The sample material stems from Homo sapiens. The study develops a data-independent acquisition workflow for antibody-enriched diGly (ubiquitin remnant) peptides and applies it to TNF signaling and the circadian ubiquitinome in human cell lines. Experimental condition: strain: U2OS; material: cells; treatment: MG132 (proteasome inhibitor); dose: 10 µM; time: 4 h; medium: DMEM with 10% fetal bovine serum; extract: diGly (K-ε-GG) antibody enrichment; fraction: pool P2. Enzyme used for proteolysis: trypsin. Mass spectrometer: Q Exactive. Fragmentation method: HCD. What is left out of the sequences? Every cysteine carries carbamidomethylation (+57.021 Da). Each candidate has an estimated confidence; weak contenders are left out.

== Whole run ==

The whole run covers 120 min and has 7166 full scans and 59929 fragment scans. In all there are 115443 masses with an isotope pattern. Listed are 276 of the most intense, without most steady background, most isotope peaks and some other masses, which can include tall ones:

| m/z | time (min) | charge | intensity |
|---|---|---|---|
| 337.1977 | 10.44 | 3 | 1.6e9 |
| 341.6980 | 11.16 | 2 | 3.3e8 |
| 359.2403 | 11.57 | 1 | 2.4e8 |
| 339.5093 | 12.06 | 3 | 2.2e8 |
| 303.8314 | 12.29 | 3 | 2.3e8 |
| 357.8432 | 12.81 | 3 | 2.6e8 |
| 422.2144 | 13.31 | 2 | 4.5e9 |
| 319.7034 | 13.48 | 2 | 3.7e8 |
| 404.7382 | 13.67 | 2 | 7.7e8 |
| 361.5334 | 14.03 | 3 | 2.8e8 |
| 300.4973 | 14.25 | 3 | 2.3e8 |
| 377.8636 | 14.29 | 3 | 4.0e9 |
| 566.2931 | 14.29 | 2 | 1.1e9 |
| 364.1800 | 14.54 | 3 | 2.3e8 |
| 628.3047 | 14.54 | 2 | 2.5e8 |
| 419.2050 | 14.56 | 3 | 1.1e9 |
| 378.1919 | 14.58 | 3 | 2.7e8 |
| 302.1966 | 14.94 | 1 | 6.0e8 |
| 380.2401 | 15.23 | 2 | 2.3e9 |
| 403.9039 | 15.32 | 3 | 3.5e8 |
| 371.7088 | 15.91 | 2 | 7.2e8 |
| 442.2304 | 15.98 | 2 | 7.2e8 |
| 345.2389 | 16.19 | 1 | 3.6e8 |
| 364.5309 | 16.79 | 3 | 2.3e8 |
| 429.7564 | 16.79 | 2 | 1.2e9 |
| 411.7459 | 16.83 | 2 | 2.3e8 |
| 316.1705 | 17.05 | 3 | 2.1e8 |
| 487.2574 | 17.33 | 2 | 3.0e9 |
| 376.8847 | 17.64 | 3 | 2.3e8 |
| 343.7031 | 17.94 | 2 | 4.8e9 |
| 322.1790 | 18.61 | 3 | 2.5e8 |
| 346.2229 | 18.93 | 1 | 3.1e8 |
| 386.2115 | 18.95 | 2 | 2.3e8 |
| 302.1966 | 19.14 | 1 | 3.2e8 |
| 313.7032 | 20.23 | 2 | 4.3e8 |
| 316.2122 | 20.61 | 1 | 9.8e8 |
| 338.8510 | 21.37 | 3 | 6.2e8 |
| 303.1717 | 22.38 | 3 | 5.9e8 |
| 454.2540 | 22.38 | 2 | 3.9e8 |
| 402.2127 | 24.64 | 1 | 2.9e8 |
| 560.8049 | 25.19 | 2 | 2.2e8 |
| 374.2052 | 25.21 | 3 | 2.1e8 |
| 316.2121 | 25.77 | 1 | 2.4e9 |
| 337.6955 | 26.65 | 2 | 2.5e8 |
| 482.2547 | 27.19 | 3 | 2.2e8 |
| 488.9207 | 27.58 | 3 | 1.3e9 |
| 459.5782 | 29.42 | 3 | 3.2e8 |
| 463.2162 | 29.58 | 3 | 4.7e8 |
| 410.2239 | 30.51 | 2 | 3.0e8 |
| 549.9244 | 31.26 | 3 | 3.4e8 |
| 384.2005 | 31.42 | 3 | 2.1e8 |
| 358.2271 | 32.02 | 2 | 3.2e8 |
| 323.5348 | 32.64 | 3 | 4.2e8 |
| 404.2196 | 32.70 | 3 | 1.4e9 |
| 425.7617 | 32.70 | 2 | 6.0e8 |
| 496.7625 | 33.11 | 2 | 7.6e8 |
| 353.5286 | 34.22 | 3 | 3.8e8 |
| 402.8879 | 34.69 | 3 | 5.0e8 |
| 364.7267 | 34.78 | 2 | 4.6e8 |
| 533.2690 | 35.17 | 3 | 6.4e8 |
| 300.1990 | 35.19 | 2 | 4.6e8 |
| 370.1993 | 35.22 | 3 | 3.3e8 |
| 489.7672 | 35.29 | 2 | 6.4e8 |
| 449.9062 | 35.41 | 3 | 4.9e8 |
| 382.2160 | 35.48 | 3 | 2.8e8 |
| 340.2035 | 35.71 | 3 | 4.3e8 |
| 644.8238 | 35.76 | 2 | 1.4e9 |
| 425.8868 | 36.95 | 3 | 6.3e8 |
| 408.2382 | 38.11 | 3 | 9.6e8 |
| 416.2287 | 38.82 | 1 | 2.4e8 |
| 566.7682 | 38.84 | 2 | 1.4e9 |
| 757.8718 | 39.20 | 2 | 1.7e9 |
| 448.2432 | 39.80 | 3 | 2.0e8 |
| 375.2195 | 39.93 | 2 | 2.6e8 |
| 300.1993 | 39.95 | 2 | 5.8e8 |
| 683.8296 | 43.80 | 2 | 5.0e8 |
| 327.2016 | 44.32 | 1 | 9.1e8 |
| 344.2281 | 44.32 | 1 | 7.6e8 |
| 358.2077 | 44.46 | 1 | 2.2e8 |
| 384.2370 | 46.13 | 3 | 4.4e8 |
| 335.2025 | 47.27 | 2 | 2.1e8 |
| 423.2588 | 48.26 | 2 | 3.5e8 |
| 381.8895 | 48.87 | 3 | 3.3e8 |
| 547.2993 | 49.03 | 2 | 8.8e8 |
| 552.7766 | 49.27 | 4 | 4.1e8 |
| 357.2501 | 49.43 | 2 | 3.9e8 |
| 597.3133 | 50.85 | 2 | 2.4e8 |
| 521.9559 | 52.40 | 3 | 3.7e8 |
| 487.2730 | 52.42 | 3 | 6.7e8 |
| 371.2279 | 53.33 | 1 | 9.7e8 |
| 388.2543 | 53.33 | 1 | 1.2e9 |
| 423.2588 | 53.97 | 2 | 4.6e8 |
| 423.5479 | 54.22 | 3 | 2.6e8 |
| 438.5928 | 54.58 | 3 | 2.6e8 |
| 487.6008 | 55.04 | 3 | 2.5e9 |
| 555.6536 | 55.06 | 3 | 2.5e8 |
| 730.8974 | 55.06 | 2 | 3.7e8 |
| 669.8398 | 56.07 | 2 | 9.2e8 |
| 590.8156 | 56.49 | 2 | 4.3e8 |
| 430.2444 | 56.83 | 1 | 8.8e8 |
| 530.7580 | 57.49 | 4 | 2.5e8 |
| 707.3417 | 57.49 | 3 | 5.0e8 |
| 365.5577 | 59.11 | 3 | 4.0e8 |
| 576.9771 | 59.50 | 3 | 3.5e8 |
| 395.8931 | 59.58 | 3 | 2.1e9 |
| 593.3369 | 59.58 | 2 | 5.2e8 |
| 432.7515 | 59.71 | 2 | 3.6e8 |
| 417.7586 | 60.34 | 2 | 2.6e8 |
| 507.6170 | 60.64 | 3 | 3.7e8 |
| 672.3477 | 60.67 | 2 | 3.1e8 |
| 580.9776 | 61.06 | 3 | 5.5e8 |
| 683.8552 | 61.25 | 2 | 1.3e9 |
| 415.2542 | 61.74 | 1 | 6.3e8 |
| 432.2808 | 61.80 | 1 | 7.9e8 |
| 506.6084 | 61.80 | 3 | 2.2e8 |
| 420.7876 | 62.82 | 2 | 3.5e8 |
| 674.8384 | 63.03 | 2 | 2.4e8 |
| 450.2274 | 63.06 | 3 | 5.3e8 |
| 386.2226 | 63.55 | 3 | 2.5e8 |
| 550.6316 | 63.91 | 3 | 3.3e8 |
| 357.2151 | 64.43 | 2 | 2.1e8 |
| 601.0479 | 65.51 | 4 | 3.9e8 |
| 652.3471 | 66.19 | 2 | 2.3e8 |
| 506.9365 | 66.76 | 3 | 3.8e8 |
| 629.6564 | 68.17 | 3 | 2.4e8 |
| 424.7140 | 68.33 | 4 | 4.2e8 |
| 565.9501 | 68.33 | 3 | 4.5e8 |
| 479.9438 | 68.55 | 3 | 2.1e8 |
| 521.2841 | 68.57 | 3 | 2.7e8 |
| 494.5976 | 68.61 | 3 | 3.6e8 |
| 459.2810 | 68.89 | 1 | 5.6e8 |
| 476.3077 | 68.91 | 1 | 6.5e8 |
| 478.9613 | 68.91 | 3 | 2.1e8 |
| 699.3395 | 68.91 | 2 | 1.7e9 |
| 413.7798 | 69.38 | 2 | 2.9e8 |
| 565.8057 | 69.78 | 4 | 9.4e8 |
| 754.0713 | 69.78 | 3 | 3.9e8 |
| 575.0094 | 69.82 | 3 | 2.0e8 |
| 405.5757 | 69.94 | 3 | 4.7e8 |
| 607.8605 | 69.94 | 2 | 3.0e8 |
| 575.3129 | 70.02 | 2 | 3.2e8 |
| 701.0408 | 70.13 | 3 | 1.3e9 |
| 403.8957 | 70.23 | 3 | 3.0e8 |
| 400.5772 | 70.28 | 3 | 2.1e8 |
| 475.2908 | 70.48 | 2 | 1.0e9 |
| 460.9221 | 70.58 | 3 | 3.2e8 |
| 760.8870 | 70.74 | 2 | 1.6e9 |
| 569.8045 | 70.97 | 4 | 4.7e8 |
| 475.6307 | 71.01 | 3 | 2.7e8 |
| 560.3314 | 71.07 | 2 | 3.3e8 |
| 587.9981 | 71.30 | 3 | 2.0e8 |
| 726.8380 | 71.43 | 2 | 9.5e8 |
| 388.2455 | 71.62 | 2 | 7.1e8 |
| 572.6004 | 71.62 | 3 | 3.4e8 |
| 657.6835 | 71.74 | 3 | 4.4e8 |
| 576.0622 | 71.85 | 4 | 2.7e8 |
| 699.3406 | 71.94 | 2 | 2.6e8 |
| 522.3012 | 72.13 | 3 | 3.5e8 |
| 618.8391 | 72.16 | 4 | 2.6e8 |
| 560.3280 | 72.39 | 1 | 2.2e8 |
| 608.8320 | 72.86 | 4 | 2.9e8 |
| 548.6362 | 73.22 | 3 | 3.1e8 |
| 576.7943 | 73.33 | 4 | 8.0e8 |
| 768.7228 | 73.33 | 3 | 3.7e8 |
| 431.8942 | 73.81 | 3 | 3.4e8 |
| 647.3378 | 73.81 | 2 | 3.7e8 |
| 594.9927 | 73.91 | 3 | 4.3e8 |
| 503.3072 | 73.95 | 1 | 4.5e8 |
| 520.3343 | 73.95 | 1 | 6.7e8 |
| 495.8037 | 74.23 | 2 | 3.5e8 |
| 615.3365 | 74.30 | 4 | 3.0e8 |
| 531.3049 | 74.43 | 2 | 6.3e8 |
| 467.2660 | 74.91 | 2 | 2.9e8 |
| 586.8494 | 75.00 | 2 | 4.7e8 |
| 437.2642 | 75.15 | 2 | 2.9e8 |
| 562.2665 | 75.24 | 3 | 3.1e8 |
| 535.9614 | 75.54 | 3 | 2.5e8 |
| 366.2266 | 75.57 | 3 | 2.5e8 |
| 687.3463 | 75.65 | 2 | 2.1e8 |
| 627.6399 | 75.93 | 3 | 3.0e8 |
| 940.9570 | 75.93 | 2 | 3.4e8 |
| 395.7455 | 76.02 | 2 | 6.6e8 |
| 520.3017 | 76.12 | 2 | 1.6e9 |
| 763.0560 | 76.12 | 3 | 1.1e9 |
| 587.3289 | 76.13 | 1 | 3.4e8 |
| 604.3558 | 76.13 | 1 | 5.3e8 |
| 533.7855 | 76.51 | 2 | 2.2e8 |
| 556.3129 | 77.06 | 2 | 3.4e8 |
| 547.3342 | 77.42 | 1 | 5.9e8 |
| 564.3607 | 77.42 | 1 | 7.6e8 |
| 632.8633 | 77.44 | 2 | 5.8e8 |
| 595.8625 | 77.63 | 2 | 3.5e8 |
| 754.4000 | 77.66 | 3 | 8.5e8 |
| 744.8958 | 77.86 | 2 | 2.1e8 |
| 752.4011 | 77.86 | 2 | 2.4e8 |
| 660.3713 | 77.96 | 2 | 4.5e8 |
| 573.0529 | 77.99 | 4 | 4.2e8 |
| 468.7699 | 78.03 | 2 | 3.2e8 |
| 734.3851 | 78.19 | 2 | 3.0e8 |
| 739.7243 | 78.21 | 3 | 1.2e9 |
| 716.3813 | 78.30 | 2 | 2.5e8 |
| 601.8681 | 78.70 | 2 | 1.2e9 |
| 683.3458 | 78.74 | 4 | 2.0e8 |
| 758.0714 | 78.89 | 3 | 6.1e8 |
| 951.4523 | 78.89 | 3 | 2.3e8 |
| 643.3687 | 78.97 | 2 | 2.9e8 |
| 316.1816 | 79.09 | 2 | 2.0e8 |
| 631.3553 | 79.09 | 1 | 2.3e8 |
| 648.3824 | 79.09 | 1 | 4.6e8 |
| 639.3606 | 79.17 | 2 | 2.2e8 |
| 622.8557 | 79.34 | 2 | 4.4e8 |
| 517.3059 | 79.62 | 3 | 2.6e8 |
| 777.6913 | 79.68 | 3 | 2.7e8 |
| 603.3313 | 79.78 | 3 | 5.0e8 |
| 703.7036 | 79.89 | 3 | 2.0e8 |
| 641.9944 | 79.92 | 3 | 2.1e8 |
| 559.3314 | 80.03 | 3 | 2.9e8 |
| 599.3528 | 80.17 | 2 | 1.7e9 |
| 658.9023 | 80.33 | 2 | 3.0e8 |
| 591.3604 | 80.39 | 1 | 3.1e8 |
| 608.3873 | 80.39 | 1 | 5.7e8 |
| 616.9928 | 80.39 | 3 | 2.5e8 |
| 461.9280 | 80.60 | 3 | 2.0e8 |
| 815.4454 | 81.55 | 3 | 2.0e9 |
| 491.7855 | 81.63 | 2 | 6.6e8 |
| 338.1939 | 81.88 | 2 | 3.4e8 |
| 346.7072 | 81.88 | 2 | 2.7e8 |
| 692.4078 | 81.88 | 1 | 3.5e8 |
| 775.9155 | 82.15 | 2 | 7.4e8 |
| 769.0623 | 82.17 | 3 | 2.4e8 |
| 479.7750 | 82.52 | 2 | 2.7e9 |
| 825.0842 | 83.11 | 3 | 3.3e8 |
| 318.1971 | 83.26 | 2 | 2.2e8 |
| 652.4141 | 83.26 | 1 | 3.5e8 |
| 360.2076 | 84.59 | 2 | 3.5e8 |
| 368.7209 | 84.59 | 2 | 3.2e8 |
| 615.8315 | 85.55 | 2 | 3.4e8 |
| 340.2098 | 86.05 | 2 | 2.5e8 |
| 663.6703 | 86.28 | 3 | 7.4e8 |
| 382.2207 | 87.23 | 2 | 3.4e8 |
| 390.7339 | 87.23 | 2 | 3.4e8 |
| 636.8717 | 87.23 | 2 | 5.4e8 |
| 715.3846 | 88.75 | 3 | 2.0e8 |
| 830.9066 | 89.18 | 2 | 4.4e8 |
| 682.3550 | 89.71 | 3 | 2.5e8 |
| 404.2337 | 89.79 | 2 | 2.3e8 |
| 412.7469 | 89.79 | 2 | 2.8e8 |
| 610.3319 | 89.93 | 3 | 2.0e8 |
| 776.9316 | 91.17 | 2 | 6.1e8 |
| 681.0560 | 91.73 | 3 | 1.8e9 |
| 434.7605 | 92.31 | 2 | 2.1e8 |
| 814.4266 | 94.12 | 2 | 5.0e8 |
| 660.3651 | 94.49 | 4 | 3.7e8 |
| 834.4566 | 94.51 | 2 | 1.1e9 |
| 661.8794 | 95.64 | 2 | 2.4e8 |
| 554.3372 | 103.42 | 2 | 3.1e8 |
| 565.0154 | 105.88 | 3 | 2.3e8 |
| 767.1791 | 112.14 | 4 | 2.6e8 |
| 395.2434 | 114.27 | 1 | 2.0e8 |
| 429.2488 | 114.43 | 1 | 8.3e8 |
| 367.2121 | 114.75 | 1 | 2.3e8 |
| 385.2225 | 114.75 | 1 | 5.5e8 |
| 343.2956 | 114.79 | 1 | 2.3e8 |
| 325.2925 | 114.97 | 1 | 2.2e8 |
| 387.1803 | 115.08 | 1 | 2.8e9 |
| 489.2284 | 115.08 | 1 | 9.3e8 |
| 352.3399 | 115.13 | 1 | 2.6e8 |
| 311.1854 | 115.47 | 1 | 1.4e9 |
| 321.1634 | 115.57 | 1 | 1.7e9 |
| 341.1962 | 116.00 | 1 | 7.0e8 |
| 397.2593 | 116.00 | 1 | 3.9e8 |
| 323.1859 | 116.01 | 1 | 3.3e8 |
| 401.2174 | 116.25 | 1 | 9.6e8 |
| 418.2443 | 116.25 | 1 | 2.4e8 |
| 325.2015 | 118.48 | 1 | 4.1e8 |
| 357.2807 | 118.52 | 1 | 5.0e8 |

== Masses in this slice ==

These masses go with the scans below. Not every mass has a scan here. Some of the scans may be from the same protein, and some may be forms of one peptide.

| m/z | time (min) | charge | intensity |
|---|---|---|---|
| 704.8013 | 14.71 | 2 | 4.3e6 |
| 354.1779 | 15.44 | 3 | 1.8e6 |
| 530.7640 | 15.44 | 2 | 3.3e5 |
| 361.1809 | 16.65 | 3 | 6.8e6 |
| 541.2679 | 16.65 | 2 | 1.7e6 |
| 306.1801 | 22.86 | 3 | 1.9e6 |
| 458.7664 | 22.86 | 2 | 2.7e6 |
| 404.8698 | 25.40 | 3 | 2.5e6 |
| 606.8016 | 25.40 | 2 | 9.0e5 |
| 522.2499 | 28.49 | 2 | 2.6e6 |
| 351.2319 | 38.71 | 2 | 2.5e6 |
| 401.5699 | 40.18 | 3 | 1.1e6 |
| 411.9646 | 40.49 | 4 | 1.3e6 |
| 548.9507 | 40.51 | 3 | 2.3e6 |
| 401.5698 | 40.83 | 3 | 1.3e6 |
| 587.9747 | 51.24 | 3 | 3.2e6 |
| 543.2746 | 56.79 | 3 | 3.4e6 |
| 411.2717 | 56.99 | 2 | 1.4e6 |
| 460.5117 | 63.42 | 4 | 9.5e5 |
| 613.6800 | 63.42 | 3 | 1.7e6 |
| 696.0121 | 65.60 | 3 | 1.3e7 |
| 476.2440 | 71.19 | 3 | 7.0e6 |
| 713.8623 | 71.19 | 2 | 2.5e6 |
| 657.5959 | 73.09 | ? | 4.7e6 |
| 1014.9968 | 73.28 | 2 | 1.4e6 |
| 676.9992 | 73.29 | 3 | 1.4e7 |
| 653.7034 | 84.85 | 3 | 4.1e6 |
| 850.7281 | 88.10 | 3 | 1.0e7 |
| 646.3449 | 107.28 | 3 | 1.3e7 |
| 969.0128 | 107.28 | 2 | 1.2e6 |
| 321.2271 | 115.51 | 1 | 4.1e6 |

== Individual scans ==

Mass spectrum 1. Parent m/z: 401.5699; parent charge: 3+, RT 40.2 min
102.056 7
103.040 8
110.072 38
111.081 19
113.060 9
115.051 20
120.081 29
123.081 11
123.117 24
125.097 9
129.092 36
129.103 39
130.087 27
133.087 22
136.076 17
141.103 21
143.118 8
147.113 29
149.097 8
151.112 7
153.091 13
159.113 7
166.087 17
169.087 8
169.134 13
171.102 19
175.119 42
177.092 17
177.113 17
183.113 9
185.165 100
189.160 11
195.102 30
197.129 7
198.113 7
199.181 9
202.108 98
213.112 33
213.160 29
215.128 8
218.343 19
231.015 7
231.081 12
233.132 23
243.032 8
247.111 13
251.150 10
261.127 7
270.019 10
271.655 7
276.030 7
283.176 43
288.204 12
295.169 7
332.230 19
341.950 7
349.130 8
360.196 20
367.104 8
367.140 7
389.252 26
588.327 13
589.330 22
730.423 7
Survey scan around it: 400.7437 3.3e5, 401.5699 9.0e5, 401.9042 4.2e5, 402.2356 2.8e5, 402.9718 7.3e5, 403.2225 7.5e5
What each peak is: [(129.103, "y1-H2O"), (130.087, "y1-NH3"), (147.113, "y1"), (185.165, "a2"), (213.160, "b2"), (360.196, "b3"), (389.252, "y2"), (730.423, "y5")]
Proposed sequence: LVM[Oxidation]LNNLK[GG]K
Chance of being right: 99%
Source protein: Volume-regulated anion channel subunit LRRC8C (LRRC8C, Q8TDW0)

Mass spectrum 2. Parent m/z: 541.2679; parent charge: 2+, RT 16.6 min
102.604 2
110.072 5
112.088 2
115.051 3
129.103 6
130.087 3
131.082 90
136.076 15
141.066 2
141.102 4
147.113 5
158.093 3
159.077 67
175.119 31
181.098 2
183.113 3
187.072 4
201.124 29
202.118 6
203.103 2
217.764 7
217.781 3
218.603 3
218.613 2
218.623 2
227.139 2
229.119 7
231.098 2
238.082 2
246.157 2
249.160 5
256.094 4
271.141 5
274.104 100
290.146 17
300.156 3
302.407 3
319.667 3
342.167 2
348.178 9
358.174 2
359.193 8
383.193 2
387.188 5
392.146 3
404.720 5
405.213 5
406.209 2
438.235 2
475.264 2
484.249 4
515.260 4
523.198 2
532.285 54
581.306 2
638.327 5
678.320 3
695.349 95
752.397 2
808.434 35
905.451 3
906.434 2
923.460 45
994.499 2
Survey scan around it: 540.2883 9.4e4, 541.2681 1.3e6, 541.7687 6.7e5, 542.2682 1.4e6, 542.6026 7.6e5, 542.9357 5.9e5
What each peak is: [(112.088, "imm R-NH3"), (131.082, "a2"), (136.076, "imm Y"), (141.066, "b2-H2O"), (158.093, "y1-NH3"), (159.077, "b2"), (175.119, "y1"), (187.072, "int. AD"), (201.124, "int. DL-CO"), (229.119, "int. DL"), (256.094, "b3-H2O"), (274.104, "b3"), (290.146, "y2"), (300.156, "int. ADL"), (348.178, "y4 2+"), (358.174, "int. K[GG]D"), (359.193, "a4"), (387.188, "b4"), (404.720, "y5 2+"), (406.209, "int. YK[GG]"), (515.260, "y3-NH3"), (532.285, "y3"), (678.320, "y4-NH3"), (695.349, "y4"), (808.434, "y5"), (905.451, "y6-H2O"), (906.434, "y6-NH3"), (923.460, "y6"), (994.499, "y7")]
Proposed sequence: SADLYK[GG]DR
Chance of being right: 99%
Source protein: Kinetochore protein Spc25 (SPC25, Q9HBM1)

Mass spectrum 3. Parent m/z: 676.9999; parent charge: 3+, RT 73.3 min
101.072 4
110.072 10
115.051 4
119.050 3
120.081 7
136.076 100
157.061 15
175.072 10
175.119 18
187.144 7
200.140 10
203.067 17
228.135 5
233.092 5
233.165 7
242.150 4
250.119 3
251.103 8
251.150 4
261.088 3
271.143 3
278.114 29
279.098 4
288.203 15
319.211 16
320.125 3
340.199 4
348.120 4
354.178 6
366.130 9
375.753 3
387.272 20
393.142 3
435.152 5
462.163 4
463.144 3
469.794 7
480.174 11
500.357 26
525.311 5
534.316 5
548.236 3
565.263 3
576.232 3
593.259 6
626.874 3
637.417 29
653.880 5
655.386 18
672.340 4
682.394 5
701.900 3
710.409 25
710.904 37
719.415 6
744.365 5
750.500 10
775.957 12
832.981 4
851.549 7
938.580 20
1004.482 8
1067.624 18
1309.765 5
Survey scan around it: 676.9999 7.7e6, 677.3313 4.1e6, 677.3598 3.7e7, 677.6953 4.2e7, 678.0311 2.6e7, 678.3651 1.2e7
What each peak is: [(120.081, "imm F"), (136.076, "imm Y"), (175.119, "y1"), (233.165, "a2"), (672.340, "y11 2+"), (744.365, "y7"), (1004.482, "y9")]
Proposed sequence: LFDYFPK[GG]PYPNSEAAR
Chance of being right: 90%
Source protein: Cytochrome c1, heme protein, mitochondrial (CYC1, P08574)

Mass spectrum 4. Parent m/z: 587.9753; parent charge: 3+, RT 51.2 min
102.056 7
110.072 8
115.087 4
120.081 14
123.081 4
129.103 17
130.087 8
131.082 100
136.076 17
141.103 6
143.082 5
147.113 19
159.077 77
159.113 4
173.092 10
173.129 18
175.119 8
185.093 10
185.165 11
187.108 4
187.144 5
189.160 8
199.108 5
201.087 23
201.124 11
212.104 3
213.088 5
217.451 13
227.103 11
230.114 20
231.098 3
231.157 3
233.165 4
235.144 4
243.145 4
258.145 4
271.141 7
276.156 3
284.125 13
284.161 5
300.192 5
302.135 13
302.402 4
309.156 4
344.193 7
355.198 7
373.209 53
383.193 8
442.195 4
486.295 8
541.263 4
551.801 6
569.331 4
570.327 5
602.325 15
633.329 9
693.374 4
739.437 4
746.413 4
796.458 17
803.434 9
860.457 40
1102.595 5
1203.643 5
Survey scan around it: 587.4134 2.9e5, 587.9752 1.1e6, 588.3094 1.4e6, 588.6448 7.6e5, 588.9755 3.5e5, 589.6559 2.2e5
What each peak is: [(102.056, "imm E"), (115.087, "int. AA-CO"), (129.103, "y1-H2O"), (130.087, "y1-NH3"), (131.082, "a2"), (143.082, "int. AA"), (147.113, "y1"), (159.077, "b2"), (173.092, "int. AE-CO"), (173.129, "int. TV-CO"), (187.108, "y3 2+"), (199.108, "int. PE-CO"), (201.087, "int. AE"), (201.124, "int. TV"), (212.104, "b3-H2O"), (213.088, "int. ET-H2O"), (227.103, "int. PE"), (230.114, "b3"), (231.098, "int. ET"), (258.145, "y2-H2O"), (276.156, "y2"), (284.125, "int. AET-H2O"), (302.135, "int. AET"), (344.193, "int. TK[GG]"), (355.198, "y3-H2O"), (373.209, "y3"), (442.195, "b5-H2O"), (486.295, "y4"), (541.263, "b6-H2O"), (551.801, "y9 2+"), (569.331, "y5-CH4SO"), (570.327, "y10-CH4SO 2+"), (602.325, "y10 2+"), (633.329, "y5"), (693.374, "y12-H2O 2+"), (739.437, "y7-CH4SO"), (746.413, "y6"), (796.458, "y8-CH4SO"), (803.434, "y7"), (860.457, "y8"), (1102.595, "y9"), (1203.643, "y10")]
Proposed sequence: SAAETVTK[GG]GGIM[Oxidation]LPEK
Chance of being right: 99%
Source protein: 10 kDa heat shock protein, mitochondrial (HSPE1, P61604)

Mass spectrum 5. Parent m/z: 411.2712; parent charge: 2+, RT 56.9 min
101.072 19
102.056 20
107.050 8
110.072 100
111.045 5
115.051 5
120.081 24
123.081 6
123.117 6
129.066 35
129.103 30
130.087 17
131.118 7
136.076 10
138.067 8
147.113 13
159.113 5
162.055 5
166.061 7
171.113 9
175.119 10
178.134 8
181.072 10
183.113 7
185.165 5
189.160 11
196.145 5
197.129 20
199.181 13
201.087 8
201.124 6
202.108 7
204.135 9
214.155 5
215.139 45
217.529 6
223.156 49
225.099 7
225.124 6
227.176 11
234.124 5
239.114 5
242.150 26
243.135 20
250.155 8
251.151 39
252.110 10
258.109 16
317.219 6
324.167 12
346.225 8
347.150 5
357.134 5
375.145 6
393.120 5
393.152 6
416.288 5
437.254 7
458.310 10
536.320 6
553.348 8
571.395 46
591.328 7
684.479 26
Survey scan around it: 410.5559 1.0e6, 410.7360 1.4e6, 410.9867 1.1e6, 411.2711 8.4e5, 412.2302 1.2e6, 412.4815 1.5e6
What each peak is: [(110.072, "imm H"), (175.119, "y1"), (223.156, "a2"), (251.151, "b2"), (346.225, "b3-H2O"), (458.310, "y4"), (571.395, "y5"), (684.479, "y6")]
Proposed sequence: HLLLLGR
Chance of being right: 98%
Source protein: KICSTOR complex protein SZT2 (SZT2, Q5T011)
Further peaks fit a co-eluting peptide: SHVLVM[Oxidation]SFIGK, 3+, precursor 411.89. Ions: y1 147.113, y2 204.135, b2 225.099, y3 317.219, b3 324.167, b4 437.254, b5 536.320

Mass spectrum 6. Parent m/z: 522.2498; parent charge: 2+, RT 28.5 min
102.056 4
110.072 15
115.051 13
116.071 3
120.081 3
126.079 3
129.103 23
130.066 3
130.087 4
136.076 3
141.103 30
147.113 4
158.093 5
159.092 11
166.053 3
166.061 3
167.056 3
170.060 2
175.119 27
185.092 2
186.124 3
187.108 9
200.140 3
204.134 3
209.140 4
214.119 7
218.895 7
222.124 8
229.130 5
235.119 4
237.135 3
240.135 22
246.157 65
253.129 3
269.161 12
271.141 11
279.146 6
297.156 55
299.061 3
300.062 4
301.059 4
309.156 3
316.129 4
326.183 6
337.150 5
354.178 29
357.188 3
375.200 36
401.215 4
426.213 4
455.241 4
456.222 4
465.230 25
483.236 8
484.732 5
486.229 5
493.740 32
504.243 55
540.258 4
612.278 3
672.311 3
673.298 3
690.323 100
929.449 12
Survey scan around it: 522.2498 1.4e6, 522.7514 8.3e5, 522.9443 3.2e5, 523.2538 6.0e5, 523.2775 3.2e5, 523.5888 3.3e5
What each peak is: [(102.056, "imm E"), (158.093, "y1-NH3"), (159.092, "imm W"), (175.119, "y1"), (229.130, "y2-NH3"), (246.157, "y2"), (316.129, "int. WE"), (326.183, "a2"), (337.150, "b2-NH3"), (354.178, "b2"), (357.188, "y3-H2O"), (375.200, "y3"), (486.229, "y4-H2O"), (504.243, "y4"), (540.258, "b3"), (672.311, "y5-H2O"), (673.298, "y5-NH3"), (690.323, "y5")]
Proposed sequence: [Gln->pyro-Glu]-QK[GG]WEEAR
Chance of being right: 99%
Source protein: TATA box-binding protein-associated factor RNA polymerase I subunit B (TAF1B, Q53T94)

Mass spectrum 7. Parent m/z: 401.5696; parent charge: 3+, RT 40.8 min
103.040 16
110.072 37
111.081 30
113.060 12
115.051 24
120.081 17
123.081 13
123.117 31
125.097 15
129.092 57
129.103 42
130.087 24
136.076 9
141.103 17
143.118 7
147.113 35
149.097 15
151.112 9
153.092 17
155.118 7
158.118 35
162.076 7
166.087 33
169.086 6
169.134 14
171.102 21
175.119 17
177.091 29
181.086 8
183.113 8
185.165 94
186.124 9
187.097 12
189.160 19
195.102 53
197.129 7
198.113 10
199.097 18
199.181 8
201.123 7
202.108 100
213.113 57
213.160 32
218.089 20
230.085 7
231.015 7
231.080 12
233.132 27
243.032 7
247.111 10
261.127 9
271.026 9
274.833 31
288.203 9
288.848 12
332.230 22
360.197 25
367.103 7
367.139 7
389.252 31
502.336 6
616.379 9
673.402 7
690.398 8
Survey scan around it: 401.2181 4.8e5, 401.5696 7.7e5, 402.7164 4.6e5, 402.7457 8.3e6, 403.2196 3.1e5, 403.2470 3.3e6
Same precursor as scan 1. Recurring here: that scan's b2, b3, y1 and y2.
What each peak is: [(129.103, "y1-H2O"), (130.087, "y1-NH3"), (147.113, "y1"), (185.165, "a2"), (213.160, "b2"), (360.197, "b3"), (389.252, "y2"), (502.336, "y3"), (616.379, "y4")]
Proposed sequence: LVM[Oxidation]LNNLK[GG]K
Chance of being right: 99%
Source protein: Volume-regulated anion channel subunit LRRC8C (LRRC8C, Q8TDW0)

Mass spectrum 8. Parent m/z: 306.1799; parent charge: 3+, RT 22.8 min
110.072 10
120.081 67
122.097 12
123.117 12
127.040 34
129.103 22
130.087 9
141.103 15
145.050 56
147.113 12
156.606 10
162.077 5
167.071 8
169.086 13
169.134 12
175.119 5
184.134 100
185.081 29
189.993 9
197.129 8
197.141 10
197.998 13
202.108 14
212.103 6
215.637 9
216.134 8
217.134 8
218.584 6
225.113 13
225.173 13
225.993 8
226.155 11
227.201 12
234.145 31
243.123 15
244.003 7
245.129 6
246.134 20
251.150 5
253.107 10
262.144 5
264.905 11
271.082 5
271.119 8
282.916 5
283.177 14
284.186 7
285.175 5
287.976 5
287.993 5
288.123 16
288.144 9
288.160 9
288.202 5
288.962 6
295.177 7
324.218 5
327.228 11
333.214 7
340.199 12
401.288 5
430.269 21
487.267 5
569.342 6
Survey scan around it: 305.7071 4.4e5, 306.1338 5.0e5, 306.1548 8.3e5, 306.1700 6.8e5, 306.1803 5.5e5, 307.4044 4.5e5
What each peak is: [(120.081, "imm F"), (129.103, "y1-H2O"), (130.087, "y1-NH3"), (147.113, "y1"), (215.637, "y4 2+"), (216.134, "y2-H2O"), (234.145, "y2"), (333.214, "y3"), (340.199, "b2"), (430.269, "y4"), (487.267, "b3")]
Proposed sequence: K[GG]PFPVSK
Chance of being right: 99%
Source protein: TATA box-binding protein-associated factor RNA polymerase I subunit B (TAF1B, Q53T94)

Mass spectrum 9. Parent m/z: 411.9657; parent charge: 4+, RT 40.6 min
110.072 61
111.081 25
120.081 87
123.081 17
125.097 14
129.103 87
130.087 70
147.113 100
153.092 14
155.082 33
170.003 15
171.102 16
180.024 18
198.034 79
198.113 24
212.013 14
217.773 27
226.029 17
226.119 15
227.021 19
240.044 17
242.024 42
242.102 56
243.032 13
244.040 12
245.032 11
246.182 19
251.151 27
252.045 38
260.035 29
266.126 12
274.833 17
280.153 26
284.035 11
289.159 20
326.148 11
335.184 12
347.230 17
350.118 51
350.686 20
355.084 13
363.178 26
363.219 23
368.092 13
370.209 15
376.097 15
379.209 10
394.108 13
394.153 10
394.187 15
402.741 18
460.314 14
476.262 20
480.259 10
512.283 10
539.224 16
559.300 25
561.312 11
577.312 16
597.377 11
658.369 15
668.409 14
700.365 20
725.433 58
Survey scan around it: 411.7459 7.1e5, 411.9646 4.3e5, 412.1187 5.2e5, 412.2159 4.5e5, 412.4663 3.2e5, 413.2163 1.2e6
What each peak is: [(110.072, "imm H"), (120.081, "imm F"), (129.103, "y1-H2O"), (130.087, "y1-NH3"), (147.113, "y1"), (326.148, "int. STH"), (350.686, "y6 2+"), (512.283, "y4"), (700.365, "y6")]
Proposed sequence: QK[GG]VDNFVSTHLDK
Chance of being right: 90%
Source protein: Biorientation of chromosomes in cell division protein 1 (BOD1, Q96IK1)

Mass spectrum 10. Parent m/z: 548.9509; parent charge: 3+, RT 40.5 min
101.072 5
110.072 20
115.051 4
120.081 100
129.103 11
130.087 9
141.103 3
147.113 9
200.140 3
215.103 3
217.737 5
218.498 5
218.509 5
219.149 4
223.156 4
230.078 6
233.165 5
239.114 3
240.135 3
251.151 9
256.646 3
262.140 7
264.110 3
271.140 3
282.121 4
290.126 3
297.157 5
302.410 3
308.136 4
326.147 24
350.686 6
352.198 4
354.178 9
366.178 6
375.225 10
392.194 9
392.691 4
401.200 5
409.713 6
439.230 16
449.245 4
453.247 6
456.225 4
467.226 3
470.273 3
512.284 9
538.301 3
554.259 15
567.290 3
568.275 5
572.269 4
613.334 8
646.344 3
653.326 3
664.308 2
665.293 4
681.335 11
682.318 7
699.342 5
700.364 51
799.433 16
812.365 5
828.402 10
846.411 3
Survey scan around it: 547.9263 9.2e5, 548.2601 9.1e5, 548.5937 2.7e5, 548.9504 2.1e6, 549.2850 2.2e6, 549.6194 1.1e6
The same neutral mass as scan 9, at another charge and at about the same time. The peaks in common include scan 9's y1, y4, y6 and y6 2+.
What each peak is: [(101.072, "a1"), (110.072, "imm H"), (120.081, "imm F"), (129.103, "y1-H2O"), (130.087, "y1-NH3"), (147.113, "y1"), (215.103, "int. VD"), (223.156, "int. HL-CO"), (230.078, "int. DN"), (239.114, "int. TH"), (251.151, "int. HL"), (256.646, "y4 2+"), (262.140, "y2"), (308.136, "int. STH-H2O"), (326.147, "int. STH"), (350.686, "y6 2+"), (352.198, "int. THL"), (354.178, "b2-NH3"), (366.178, "int. HLD"), (375.225, "y3"), (439.230, "int. STHL"), (453.247, "b3-NH3"), (467.226, "int. THLD"), (470.273, "b3"), (512.284, "y4"), (568.275, "b4-NH3"), (613.334, "y5"), (681.335, "b5-H2O"), (682.318, "b5-NH3"), (699.342, "b5"), (700.364, "y6"), (799.433, "y7"), (828.402, "b6-H2O"), (846.411, "b6")]
Proposed sequence: QK[GG]VDNFVSTHLDK
Chance of being right: 99%
Source protein: Biorientation of chromosomes in cell division protein 1 (BOD1, Q96IK1)

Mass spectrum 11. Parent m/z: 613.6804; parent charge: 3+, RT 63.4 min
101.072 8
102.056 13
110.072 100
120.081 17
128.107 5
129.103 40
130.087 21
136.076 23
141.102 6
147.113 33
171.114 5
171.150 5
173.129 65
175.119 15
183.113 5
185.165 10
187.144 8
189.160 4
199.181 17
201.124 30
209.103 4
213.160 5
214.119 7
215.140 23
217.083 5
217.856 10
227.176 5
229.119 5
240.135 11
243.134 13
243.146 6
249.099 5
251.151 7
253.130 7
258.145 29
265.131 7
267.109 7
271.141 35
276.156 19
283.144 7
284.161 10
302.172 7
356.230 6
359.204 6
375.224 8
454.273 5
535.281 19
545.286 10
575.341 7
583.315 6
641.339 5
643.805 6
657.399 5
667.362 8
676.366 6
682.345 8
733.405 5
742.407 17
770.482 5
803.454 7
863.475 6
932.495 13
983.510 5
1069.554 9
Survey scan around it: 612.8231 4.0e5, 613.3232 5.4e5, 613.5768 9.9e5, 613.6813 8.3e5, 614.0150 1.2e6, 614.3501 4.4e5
What each peak is: [(102.056, "imm E"), (110.072, "imm H"), (129.103, "y1-H2O"), (130.087, "y1-NH3"), (147.113, "y1"), (185.165, "int. LV-CO"), (199.181, "int. LL-CO"), (213.160, "int. LV"), (227.176, "int. LL"), (229.119, "int. EV"), (249.099, "int. HE-H2O"), (251.151, "int. LH"), (258.145, "y2-H2O"), (267.109, "int. HE"), (276.156, "y2"), (284.161, "int. TSL-H2O"), (302.172, "int. TSL"), (356.230, "b2"), (375.224, "y3"), (454.273, "b7 2+"), (535.281, "y9 2+"), (575.341, "y5"), (583.315, "b9 2+"), (657.399, "b5"), (667.362, "b11-H2O 2+"), (676.366, "b11 2+"), (733.405, "y13-H2O 2+"), (742.407, "y13 2+"), (770.482, "b6"), (803.454, "y7"), (863.475, "y14 2+"), (932.495, "y8"), (1069.554, "y9")]
Proposed sequence: IK[GG]TSLLHEEVSLVEK
Chance of being right: 99%
Source protein: TATA box-binding protein-associated factor RNA polymerase I subunit B (TAF1B, Q53T94)
Further peaks fit a co-eluting peptide: TVVTEHALHQHTISTLHWSPR, 4+, precursor 613.32. Ions: y1 175.119, b2 201.124, y3 359.204, y4 545.286, y5 682.345, y8 983.510

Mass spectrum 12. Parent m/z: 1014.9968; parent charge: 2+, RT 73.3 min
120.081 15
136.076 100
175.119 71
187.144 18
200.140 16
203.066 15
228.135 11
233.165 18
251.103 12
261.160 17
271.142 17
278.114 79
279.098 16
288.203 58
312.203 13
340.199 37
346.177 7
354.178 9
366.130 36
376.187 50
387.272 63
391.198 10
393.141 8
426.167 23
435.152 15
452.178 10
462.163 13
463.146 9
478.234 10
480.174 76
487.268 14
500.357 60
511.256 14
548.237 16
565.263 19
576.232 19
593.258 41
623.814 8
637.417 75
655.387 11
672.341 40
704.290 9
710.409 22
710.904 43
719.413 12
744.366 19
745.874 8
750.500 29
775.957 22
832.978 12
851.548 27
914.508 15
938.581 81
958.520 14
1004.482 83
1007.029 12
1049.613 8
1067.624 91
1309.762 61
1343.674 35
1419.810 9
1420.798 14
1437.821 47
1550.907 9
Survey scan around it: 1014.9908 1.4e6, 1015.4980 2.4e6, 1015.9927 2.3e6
Same neutral mass as scan 3, in a different charge state and at about the same time. Recurring here: scan 3's y1, y7, y9 and y11 2+.
What each peak is: [(120.081, "imm F"), (136.076, "imm Y"), (175.119, "y1"), (233.165, "a2"), (261.160, "b2"), (376.187, "b3"), (426.167, "int. FDY"), (487.268, "int. FPK[GG]"), (623.814, "y10 2+"), (672.341, "y11 2+"), (744.366, "y7"), (745.874, "y12 2+"), (1004.482, "y9"), (1343.674, "y11")]
Proposed sequence: LFDYFPK[GG]PYPNSEAAR
Chance of being right: 99%
Source protein: Cytochrome c1, heme protein, mitochondrial (CYC1, P08574)

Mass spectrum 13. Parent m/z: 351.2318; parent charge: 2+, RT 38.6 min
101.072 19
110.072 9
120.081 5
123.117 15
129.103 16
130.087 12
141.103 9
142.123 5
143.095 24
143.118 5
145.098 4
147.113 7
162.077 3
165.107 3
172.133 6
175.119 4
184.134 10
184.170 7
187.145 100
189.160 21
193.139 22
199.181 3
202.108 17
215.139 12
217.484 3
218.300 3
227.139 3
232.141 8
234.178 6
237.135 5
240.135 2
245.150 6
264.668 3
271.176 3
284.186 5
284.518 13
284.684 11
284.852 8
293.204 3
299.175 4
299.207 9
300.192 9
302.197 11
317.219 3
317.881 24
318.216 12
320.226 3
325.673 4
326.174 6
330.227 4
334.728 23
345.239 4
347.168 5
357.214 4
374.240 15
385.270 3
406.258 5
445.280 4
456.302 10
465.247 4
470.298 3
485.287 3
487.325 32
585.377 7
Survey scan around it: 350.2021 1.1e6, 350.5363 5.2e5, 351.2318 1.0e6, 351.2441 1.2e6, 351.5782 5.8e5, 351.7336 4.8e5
What each peak is: no assignments
Proposed sequence: no confident match

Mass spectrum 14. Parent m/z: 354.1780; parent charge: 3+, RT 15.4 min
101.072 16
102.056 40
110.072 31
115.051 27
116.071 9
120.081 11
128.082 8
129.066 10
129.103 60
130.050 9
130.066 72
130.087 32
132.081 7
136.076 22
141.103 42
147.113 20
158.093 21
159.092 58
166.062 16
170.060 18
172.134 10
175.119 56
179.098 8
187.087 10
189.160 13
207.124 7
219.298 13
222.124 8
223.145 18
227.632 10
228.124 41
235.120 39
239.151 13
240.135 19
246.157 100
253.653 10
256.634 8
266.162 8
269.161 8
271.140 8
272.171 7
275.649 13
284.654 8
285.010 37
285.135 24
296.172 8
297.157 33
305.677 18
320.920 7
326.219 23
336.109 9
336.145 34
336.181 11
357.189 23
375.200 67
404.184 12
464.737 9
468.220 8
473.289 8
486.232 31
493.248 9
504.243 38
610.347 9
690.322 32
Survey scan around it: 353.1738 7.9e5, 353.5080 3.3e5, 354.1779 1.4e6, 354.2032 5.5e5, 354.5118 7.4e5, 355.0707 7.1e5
Relative to scan 6, this peptide measures about 17.03 Da heavier. Shared peaks include that scan's y1, y2, y3, y4 and y5.
What each peak is: [(101.072, "a1"), (102.056, "imm E"), (158.093, "y1-NH3"), (159.092, "imm W"), (175.119, "y1"), (179.098, "y3-H2O 2+"), (246.157, "y2"), (357.189, "y3-H2O"), (375.200, "y3"), (486.232, "y4-H2O"), (504.243, "y4"), (690.322, "y5")]
Proposed sequence: QK[GG]WEEAR
Chance of being right: 99%
Source protein: TATA box-binding protein-associated factor RNA polymerase I subunit B (TAF1B, Q53T94)

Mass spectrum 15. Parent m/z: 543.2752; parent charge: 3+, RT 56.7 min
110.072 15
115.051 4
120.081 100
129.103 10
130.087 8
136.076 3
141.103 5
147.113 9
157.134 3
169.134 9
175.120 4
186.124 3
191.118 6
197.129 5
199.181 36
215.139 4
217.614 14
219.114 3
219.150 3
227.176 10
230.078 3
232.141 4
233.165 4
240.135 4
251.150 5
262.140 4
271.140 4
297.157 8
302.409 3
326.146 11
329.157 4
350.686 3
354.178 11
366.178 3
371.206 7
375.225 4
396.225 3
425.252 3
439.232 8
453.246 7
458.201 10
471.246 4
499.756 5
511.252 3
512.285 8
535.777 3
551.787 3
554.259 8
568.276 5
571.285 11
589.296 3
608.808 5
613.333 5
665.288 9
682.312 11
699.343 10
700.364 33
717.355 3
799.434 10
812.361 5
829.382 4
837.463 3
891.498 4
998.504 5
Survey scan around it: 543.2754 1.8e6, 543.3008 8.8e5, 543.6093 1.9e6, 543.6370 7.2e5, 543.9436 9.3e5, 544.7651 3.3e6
Against scan 10, the neutral mass is about 17.03 Da lighter. Recurring here: that scan's y1, y2, y3, y4, y5, y6, y6 2+ and y7. Shifted by that mass: that scan's b3 to 453.246, b5 to 682.312, b6 to 829.382.
What each peak is: [(110.072, "imm H"), (120.081, "imm F"), (129.103, "y1-H2O"), (130.087, "y1-NH3"), (147.113, "y1"), (230.078, "int. DN"), (251.150, "int. HL"), (262.140, "y2"), (326.146, "int. STH"), (350.686, "y6 2+"), (354.178, "b2"), (366.178, "int. HLD"), (375.225, "y3"), (425.252, "a3"), (439.232, "int. STHL"), (453.246, "b3"), (512.285, "y4"), (568.276, "b4"), (571.285, "int. K[GG]VDN"), (613.333, "y5"), (665.288, "b5-NH3"), (682.312, "b5"), (700.364, "y6"), (799.434, "y7"), (812.361, "b6-NH3"), (829.382, "b6")]
Proposed sequence: [Gln->pyro-Glu]-QK[GG]VDNFVSTHLDK
Chance of being right: 99%
Source protein: Biorientation of chromosomes in cell division protein 1 (BOD1, Q96IK1)

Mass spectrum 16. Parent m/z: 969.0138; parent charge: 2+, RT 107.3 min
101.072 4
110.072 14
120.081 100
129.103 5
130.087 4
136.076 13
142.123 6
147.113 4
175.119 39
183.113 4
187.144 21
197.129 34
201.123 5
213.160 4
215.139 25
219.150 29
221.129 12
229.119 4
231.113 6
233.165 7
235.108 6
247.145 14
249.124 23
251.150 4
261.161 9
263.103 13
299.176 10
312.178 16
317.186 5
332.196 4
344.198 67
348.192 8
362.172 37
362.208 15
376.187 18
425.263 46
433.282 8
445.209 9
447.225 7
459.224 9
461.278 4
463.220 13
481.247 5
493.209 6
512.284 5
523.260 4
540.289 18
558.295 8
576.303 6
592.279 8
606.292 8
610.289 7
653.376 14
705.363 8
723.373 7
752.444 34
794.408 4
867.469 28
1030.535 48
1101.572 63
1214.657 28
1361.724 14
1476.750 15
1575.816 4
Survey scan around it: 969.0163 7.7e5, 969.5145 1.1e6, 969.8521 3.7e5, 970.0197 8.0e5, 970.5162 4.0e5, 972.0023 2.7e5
What each peak is: [(110.072, "imm H"), (120.081, "imm F"), (136.076, "imm Y"), (175.119, "y1"), (187.144, "a2"), (197.129, "b2-H2O"), (201.123, "int. LD-CO"), (213.160, "int. VL"), (215.139, "b2"), (219.150, "int. FV-CO"), (221.129, "int. TF-CO"), (229.119, "int. LD"), (231.113, "int. TF-H2O"), (233.165, "int. FL-CO"), (235.108, "int. AY"), (247.145, "int. FV"), (249.124, "int. TF"), (251.150, "int. LH"), (261.161, "int. FL"), (263.103, "int. DF"), (312.178, "y2"), (332.196, "int. FLA"), (344.198, "b3-H2O"), (348.192, "int. TFV"), (362.172, "int. FVD"), (362.208, "b3"), (376.187, "int. DFL"), (425.263, "y3"), (433.282, "a4"), (447.225, "int. DFLA"), (461.278, "b4"), (463.220, "int. TFVD"), (523.260, "y4-NH3"), (540.289, "y4"), (558.295, "b5-H2O"), (576.303, "b5"), (653.376, "y5"), (705.363, "b6-H2O"), (723.373, "b6"), (752.444, "y6"), (867.469, "y7"), (1030.535, "y8"), (1101.572, "y9"), (1214.657, "y10"), (1361.724, "y11"), (1476.750, "y12"), (1575.816, "y13")]
Proposed sequence: ITFVDFLAYDVLDLHR
Chance of being right: 99%
Source protein: Glutathione S-transferase Mu 4 (GSTM4, Q03013)

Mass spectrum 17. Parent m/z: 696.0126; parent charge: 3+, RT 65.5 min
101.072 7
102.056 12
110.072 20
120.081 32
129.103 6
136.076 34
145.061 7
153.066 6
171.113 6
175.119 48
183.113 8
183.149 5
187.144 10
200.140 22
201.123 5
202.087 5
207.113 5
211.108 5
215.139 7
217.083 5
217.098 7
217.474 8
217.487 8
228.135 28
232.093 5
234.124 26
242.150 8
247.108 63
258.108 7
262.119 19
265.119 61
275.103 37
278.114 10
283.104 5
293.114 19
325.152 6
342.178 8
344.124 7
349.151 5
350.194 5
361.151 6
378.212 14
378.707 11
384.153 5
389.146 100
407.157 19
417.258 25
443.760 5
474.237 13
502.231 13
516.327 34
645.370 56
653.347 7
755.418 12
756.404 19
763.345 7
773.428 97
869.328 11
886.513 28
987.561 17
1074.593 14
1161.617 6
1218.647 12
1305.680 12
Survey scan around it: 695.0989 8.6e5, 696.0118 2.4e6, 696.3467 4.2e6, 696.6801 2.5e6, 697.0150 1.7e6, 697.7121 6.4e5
What each peak is: [(101.072, "imm Q"), (102.056, "a1"), (120.081, "imm F"), (136.076, "imm Y"), (145.061, "int. SG"), (175.119, "y1"), (187.144, "int. TI-CO"), (200.140, "int. NL-CO"), (215.139, "int. TI"), (228.135, "int. NL"), (232.093, "int. SGS"), (234.124, "int. NF-CO"), (242.150, "int. IQ"), (258.108, "int. QE"), (262.119, "int. NF"), (265.119, "a2"), (275.103, "b2-H2O"), (278.114, "int. YN"), (293.114, "b2"), (342.178, "int. NLN"), (349.151, "int. NFS"), (378.212, "y5-H2O 2+"), (378.707, "y5-NH3 2+"), (389.146, "b3-H2O"), (407.157, "b3"), (417.258, "y2"), (443.760, "y6 2+"), (502.231, "b4-H2O"), (516.327, "y3"), (645.370, "y4"), (653.347, "y11 2+"), (755.418, "y5-H2O"), (756.404, "y5-NH3"), (763.345, "b6-H2O"), (773.428, "y5"), (886.513, "y6"), (987.561, "y7"), (1074.593, "y8"), (1161.617, "y9"), (1218.647, "y10"), (1305.680, "y11")]
Proposed sequence: EYNLNFSGSSTIQEVK[GG]R
Chance of being right: 99%
Source protein: FAS-associated factor 1 (FAF1, Q9UNN5)

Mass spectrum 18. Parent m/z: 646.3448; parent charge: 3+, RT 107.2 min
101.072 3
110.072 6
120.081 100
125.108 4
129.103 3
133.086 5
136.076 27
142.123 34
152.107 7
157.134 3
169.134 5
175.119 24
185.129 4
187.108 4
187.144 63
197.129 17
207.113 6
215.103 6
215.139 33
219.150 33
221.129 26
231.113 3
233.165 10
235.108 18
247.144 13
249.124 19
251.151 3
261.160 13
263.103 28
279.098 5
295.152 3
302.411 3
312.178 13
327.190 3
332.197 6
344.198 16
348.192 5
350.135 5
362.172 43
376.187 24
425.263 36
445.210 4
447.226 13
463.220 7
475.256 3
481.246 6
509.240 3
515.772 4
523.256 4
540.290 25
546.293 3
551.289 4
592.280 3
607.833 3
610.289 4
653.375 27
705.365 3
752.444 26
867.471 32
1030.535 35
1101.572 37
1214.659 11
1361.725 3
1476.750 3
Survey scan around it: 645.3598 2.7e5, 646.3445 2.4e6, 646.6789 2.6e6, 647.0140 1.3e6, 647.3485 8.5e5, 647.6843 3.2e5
Same neutral mass as scan 16, at another charge and at about the same time. Recurring here: that scan's y5, y6, y7, y8, y9, y10, y11 and y12.
What each peak is: [(110.072, "imm H"), (120.081, "imm F"), (136.076, "imm Y"), (157.134, "int. LA-CO"), (175.119, "y1"), (185.129, "int. LA"), (187.108, "int. VD-CO"), (187.144, "a2"), (197.129, "b2-H2O"), (207.113, "int. AY-CO"), (215.103, "int. VD"), (215.139, "b2"), (219.150, "int. FV-CO"), (221.129, "int. TF-CO"), (231.113, "int. TF-H2O"), (233.165, "int. FL-CO"), (235.108, "int. AY"), (247.144, "int. FV"), (249.124, "int. TF"), (251.151, "int. LH"), (261.160, "int. FL"), (263.103, "int. DF"), (279.098, "int. YD"), (295.152, "y2-NH3"), (312.178, "y2"), (327.190, "y5 2+"), (332.197, "int. FLA"), (344.198, "b3-H2O"), (348.192, "int. TFV"), (350.135, "int. AYD"), (362.172, "int. FVD"), (376.187, "int. DFL"), (425.263, "y3"), (447.226, "int. DFLA"), (463.220, "int. TFVD"), (475.256, "int. VDFL"), (509.240, "int. FVDF"), (515.772, "y8 2+"), (540.290, "y4"), (551.289, "y9 2+"), (607.833, "y10 2+"), (653.375, "y5"), (705.365, "b6-H2O"), (752.444, "y6"), (867.471, "y7"), (1030.535, "y8"), (1101.572, "y9"), (1214.659, "y10"), (1361.725, "y11"), (1476.750, "y12")]
Proposed sequence: ITFVDFLAYDVLDLHR
Chance of being right: 99%
Source protein: Glutathione S-transferase Mu 4 (GSTM4, Q03013)

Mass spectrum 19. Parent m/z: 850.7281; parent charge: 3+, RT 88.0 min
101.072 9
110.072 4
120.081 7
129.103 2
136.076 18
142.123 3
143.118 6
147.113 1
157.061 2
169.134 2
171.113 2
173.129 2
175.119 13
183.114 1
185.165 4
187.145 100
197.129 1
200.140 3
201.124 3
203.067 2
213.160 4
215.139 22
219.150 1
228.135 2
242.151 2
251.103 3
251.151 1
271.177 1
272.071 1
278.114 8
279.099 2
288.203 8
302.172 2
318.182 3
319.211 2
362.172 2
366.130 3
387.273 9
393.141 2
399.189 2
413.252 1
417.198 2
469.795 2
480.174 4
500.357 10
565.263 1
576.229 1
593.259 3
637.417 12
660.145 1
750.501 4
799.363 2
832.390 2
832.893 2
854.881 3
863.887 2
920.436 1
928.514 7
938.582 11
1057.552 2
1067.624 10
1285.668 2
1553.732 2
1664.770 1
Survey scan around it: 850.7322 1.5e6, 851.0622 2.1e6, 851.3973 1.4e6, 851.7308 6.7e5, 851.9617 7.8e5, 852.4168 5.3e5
What each peak is: no assignments
Proposed sequence: no confident match

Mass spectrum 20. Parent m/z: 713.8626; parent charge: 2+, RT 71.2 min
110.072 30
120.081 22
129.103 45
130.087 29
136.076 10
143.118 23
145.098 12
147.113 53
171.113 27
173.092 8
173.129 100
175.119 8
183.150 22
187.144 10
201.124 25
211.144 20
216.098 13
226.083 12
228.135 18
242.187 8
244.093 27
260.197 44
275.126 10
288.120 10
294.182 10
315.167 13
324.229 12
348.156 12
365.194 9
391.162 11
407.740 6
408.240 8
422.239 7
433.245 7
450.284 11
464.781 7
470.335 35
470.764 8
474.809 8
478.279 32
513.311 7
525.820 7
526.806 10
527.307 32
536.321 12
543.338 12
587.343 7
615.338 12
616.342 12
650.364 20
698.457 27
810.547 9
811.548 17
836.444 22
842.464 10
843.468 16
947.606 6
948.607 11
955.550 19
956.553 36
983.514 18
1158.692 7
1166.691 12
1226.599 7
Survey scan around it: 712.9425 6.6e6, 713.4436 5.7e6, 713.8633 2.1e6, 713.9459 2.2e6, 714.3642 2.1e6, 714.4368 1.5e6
What each peak is: [(120.081, "imm F"), (129.103, "y1-H2O"), (130.087, "y1-NH3"), (147.113, "y1"), (173.129, "a2"), (201.124, "b2"), (294.182, "y2"), (315.167, "b3"), (391.162, "int. NEF"), (536.321, "y3"), (650.364, "y4"), (836.444, "y5"), (983.514, "y6"), (1226.599, "y8")]
Proposed sequence: SINEFWNK[GG]FK
Chance of being right: 99%
Source protein: Kinetochore protein Spc25 (SPC25, Q9HBM1)
Further peaks fit a co-eluting peptide: GIGIHHGGLLPILK, 2+, precursor 712.94. Ions: b2 171.113, b3 228.135, y2 260.197, y4 470.335, b5 478.279, b6 615.338, y8 810.547, b9 842.464, y9 947.606, b10 955.550

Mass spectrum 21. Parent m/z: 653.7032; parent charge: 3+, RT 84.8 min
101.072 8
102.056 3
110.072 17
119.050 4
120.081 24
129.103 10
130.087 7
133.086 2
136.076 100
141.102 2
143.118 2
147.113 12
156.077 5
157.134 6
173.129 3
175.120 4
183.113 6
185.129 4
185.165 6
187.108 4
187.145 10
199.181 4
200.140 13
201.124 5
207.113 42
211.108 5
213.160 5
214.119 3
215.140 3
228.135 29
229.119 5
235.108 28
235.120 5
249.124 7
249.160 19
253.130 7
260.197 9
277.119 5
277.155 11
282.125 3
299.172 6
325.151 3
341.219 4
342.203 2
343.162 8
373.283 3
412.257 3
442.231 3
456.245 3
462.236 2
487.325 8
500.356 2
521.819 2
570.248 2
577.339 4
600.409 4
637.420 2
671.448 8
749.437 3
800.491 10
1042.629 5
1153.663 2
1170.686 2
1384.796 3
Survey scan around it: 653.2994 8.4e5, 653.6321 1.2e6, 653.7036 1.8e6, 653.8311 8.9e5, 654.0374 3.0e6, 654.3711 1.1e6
What each peak is: [(101.072, "imm Q"), (102.056, "imm E"), (129.103, "y1-H2O"), (130.087, "y1-NH3"), (136.076, "imm Y"), (147.113, "y1"), (157.134, "int. AI-CO"), (185.129, "int. AI"), (187.145, "y3 2+"), (200.140, "int. IN-CO"), (201.124, "int. LD-CO"), (207.113, "a2"), (228.135, "int. IN"), (229.119, "int. LD"), (235.108, "b2"), (260.197, "y2"), (299.172, "int. AIN"), (341.219, "int. INL"), (343.162, "int. NLD"), (373.283, "y3"), (412.257, "int. AINL"), (442.231, "int. NLDV"), (456.245, "int. INLD"), (462.236, "b4"), (487.325, "y4"), (521.819, "y8 2+"), (577.339, "y9-NH3 2+"), (600.409, "y5"), (671.448, "y6"), (749.437, "y12 2+"), (800.491, "y7"), (1042.629, "y8"), (1153.663, "y9-NH3"), (1170.686, "y9"), (1384.796, "y11")]
Proposed sequence: YAINLDVQK[GG]EAINLLK
Chance of being right: 99%
Source protein: Serine protease FAM111B (FAM111B, Q6SJ93)

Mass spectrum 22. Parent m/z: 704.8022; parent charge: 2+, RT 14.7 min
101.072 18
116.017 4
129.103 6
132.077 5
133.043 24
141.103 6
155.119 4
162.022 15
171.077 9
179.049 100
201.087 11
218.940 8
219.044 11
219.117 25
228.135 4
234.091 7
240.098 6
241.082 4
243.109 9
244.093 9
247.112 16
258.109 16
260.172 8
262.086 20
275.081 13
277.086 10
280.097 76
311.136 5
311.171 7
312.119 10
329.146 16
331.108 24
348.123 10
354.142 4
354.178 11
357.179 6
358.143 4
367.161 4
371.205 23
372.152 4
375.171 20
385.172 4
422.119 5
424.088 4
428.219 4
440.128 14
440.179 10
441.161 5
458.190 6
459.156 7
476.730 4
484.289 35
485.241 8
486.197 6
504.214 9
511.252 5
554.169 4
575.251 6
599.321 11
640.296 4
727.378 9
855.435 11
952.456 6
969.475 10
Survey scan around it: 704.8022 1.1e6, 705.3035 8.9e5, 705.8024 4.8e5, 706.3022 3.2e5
What each peak is: [(101.072, "imm Q"), (133.043, "imm C(cam)"), (179.049, "y1"), (243.109, "int. QN"), (244.093, "int. DQ"), (262.086, "y2-H2O"), (275.081, "int. NC"), (280.097, "y2"), (354.178, "b2-NH3"), (357.179, "int. QID"), (371.205, "b2"), (372.152, "int. DQQ"), (422.119, "y3-H2O"), (428.219, "b6 2+"), (440.128, "y3"), (476.730, "b7-NH3 2+"), (484.289, "b3"), (485.241, "b7 2+"), (486.197, "int. DQQN"), (554.169, "y4"), (599.321, "b4"), (727.378, "b5"), (855.435, "b6"), (952.456, "b7-NH3"), (969.475, "b7")]
Proposed sequence: K[GG]QIDQQNCTC
Chance of being right: 99%
Source protein: Kelch-like ECH-associated protein 1 (KEAP1, Q14145)

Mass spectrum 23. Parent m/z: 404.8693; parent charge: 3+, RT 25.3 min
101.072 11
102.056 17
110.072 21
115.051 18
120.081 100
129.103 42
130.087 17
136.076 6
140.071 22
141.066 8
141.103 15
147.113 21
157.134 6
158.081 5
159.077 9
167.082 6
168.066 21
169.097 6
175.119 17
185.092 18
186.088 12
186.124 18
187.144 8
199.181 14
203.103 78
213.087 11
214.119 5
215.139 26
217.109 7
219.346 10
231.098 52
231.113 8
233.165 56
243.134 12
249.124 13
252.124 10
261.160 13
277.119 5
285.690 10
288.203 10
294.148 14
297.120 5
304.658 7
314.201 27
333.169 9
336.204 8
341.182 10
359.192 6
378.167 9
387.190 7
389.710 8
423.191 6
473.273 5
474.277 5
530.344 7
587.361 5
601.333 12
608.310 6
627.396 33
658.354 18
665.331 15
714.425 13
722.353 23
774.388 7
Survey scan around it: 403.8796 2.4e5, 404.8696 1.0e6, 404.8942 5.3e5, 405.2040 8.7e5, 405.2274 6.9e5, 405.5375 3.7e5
What each peak is: [(102.056, "imm E"), (120.081, "imm F"), (129.103, "y1-H2O"), (130.087, "y1-NH3"), (147.113, "y1"), (203.103, "a2"), (213.087, "b2-H2O"), (231.098, "b2"), (277.119, "y2-NH3"), (294.148, "y2"), (333.169, "y4 2+"), (359.192, "y3-CH4SO"), (378.167, "b3"), (423.191, "y3"), (601.333, "y4-CH4SO"), (658.354, "y5-CH4SO"), (665.331, "y4"), (722.353, "y5")]
Proposed sequence: TEFLGK[GG]EM[Oxidation]K
Chance of being right: 99%
Source protein: Calcipressin-1 (RCAN1, P53805)

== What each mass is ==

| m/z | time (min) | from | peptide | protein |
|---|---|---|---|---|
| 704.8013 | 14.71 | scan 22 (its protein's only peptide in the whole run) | K[GG]QIDQQNCTC | KEAP1 (rests on one peptide) |
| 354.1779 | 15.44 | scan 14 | QK[GG]WEEAR | TAF1B |
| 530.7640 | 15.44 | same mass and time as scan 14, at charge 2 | QK[GG]WEEAR | TAF1B |
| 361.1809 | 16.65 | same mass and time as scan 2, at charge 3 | SADLYK[GG]DR | SPC25 |
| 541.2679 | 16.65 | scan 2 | SADLYK[GG]DR | SPC25 |
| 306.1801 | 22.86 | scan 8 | K[GG]PFPVSK | TAF1B |
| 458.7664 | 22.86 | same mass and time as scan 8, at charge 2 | K[GG]PFPVSK | TAF1B |
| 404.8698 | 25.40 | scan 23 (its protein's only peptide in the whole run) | TEFLGK[GG]EM[Oxidation]K | RCAN1 (rests on one peptide) |
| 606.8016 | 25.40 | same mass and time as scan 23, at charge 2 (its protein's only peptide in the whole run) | TEFLGK[GG]EM[Oxidation]K | RCAN1 (rests on one peptide) |
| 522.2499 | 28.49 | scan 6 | [Gln->pyro-Glu]-QK[GG]WEEAR | TAF1B |
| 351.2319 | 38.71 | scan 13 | unknown | - |
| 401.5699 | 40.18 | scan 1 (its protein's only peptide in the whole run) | LVM[Oxidation]LNNLK[GG]K | LRRC8C (rests on one peptide) |
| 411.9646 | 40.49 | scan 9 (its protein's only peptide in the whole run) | QK[GG]VDNFVSTHLDK | BOD1 (rests on one peptide) |
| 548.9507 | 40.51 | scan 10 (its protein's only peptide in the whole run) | QK[GG]VDNFVSTHLDK | BOD1 (rests on one peptide) |
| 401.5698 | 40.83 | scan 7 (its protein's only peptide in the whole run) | LVM[Oxidation]LNNLK[GG]K | LRRC8C (rests on one peptide) |
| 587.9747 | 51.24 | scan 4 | SAAETVTK[GG]GGIM[Oxidation]LPEK | HSPE1 |
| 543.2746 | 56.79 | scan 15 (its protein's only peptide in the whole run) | [Gln->pyro-Glu]-QK[GG]VDNFVSTHLDK | BOD1 (rests on one peptide) |
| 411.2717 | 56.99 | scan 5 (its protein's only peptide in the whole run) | HLLLLGR | SZT2 (rests on one peptide) |
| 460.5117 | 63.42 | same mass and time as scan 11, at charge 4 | IK[GG]TSLLHEEVSLVEK | TAF1B |
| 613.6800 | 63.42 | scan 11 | IK[GG]TSLLHEEVSLVEK | TAF1B |
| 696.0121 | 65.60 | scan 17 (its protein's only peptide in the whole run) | EYNLNFSGSSTIQEVK[GG]R | FAF1 (rests on one peptide) |
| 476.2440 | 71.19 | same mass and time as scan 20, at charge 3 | SINEFWNK[GG]FK | SPC25 |
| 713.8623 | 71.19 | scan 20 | SINEFWNK[GG]FK | SPC25 |
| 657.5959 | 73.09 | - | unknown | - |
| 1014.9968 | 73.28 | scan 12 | LFDYFPK[GG]PYPNSEAAR | CYC1 |
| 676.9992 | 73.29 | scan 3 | LFDYFPK[GG]PYPNSEAAR | CYC1 |
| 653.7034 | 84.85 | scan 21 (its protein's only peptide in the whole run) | YAINLDVQK[GG]EAINLLK | FAM111B (rests on one peptide) |
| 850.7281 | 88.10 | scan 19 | unknown | - |
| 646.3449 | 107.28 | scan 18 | ITFVDFLAYDVLDLHR | GSTM4 |
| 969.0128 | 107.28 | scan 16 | ITFVDFLAYDVLDLHR | GSTM4 |
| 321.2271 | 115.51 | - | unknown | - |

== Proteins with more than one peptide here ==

- Scans 2 and 20: 2 peptides of Kinetochore protein Spc25 (SPC25, Q9HBM1). These scans cover residues 12-21 and 134-141 of its 224 residues.
- Scans 6, 8, 11 and 14: 3 peptides of TATA box-binding protein-associated factor RNA polymerase I subunit B (TAF1B, Q53T94). These scans cover residues 174-180, 416-422 and 552-566 of its 588 residues.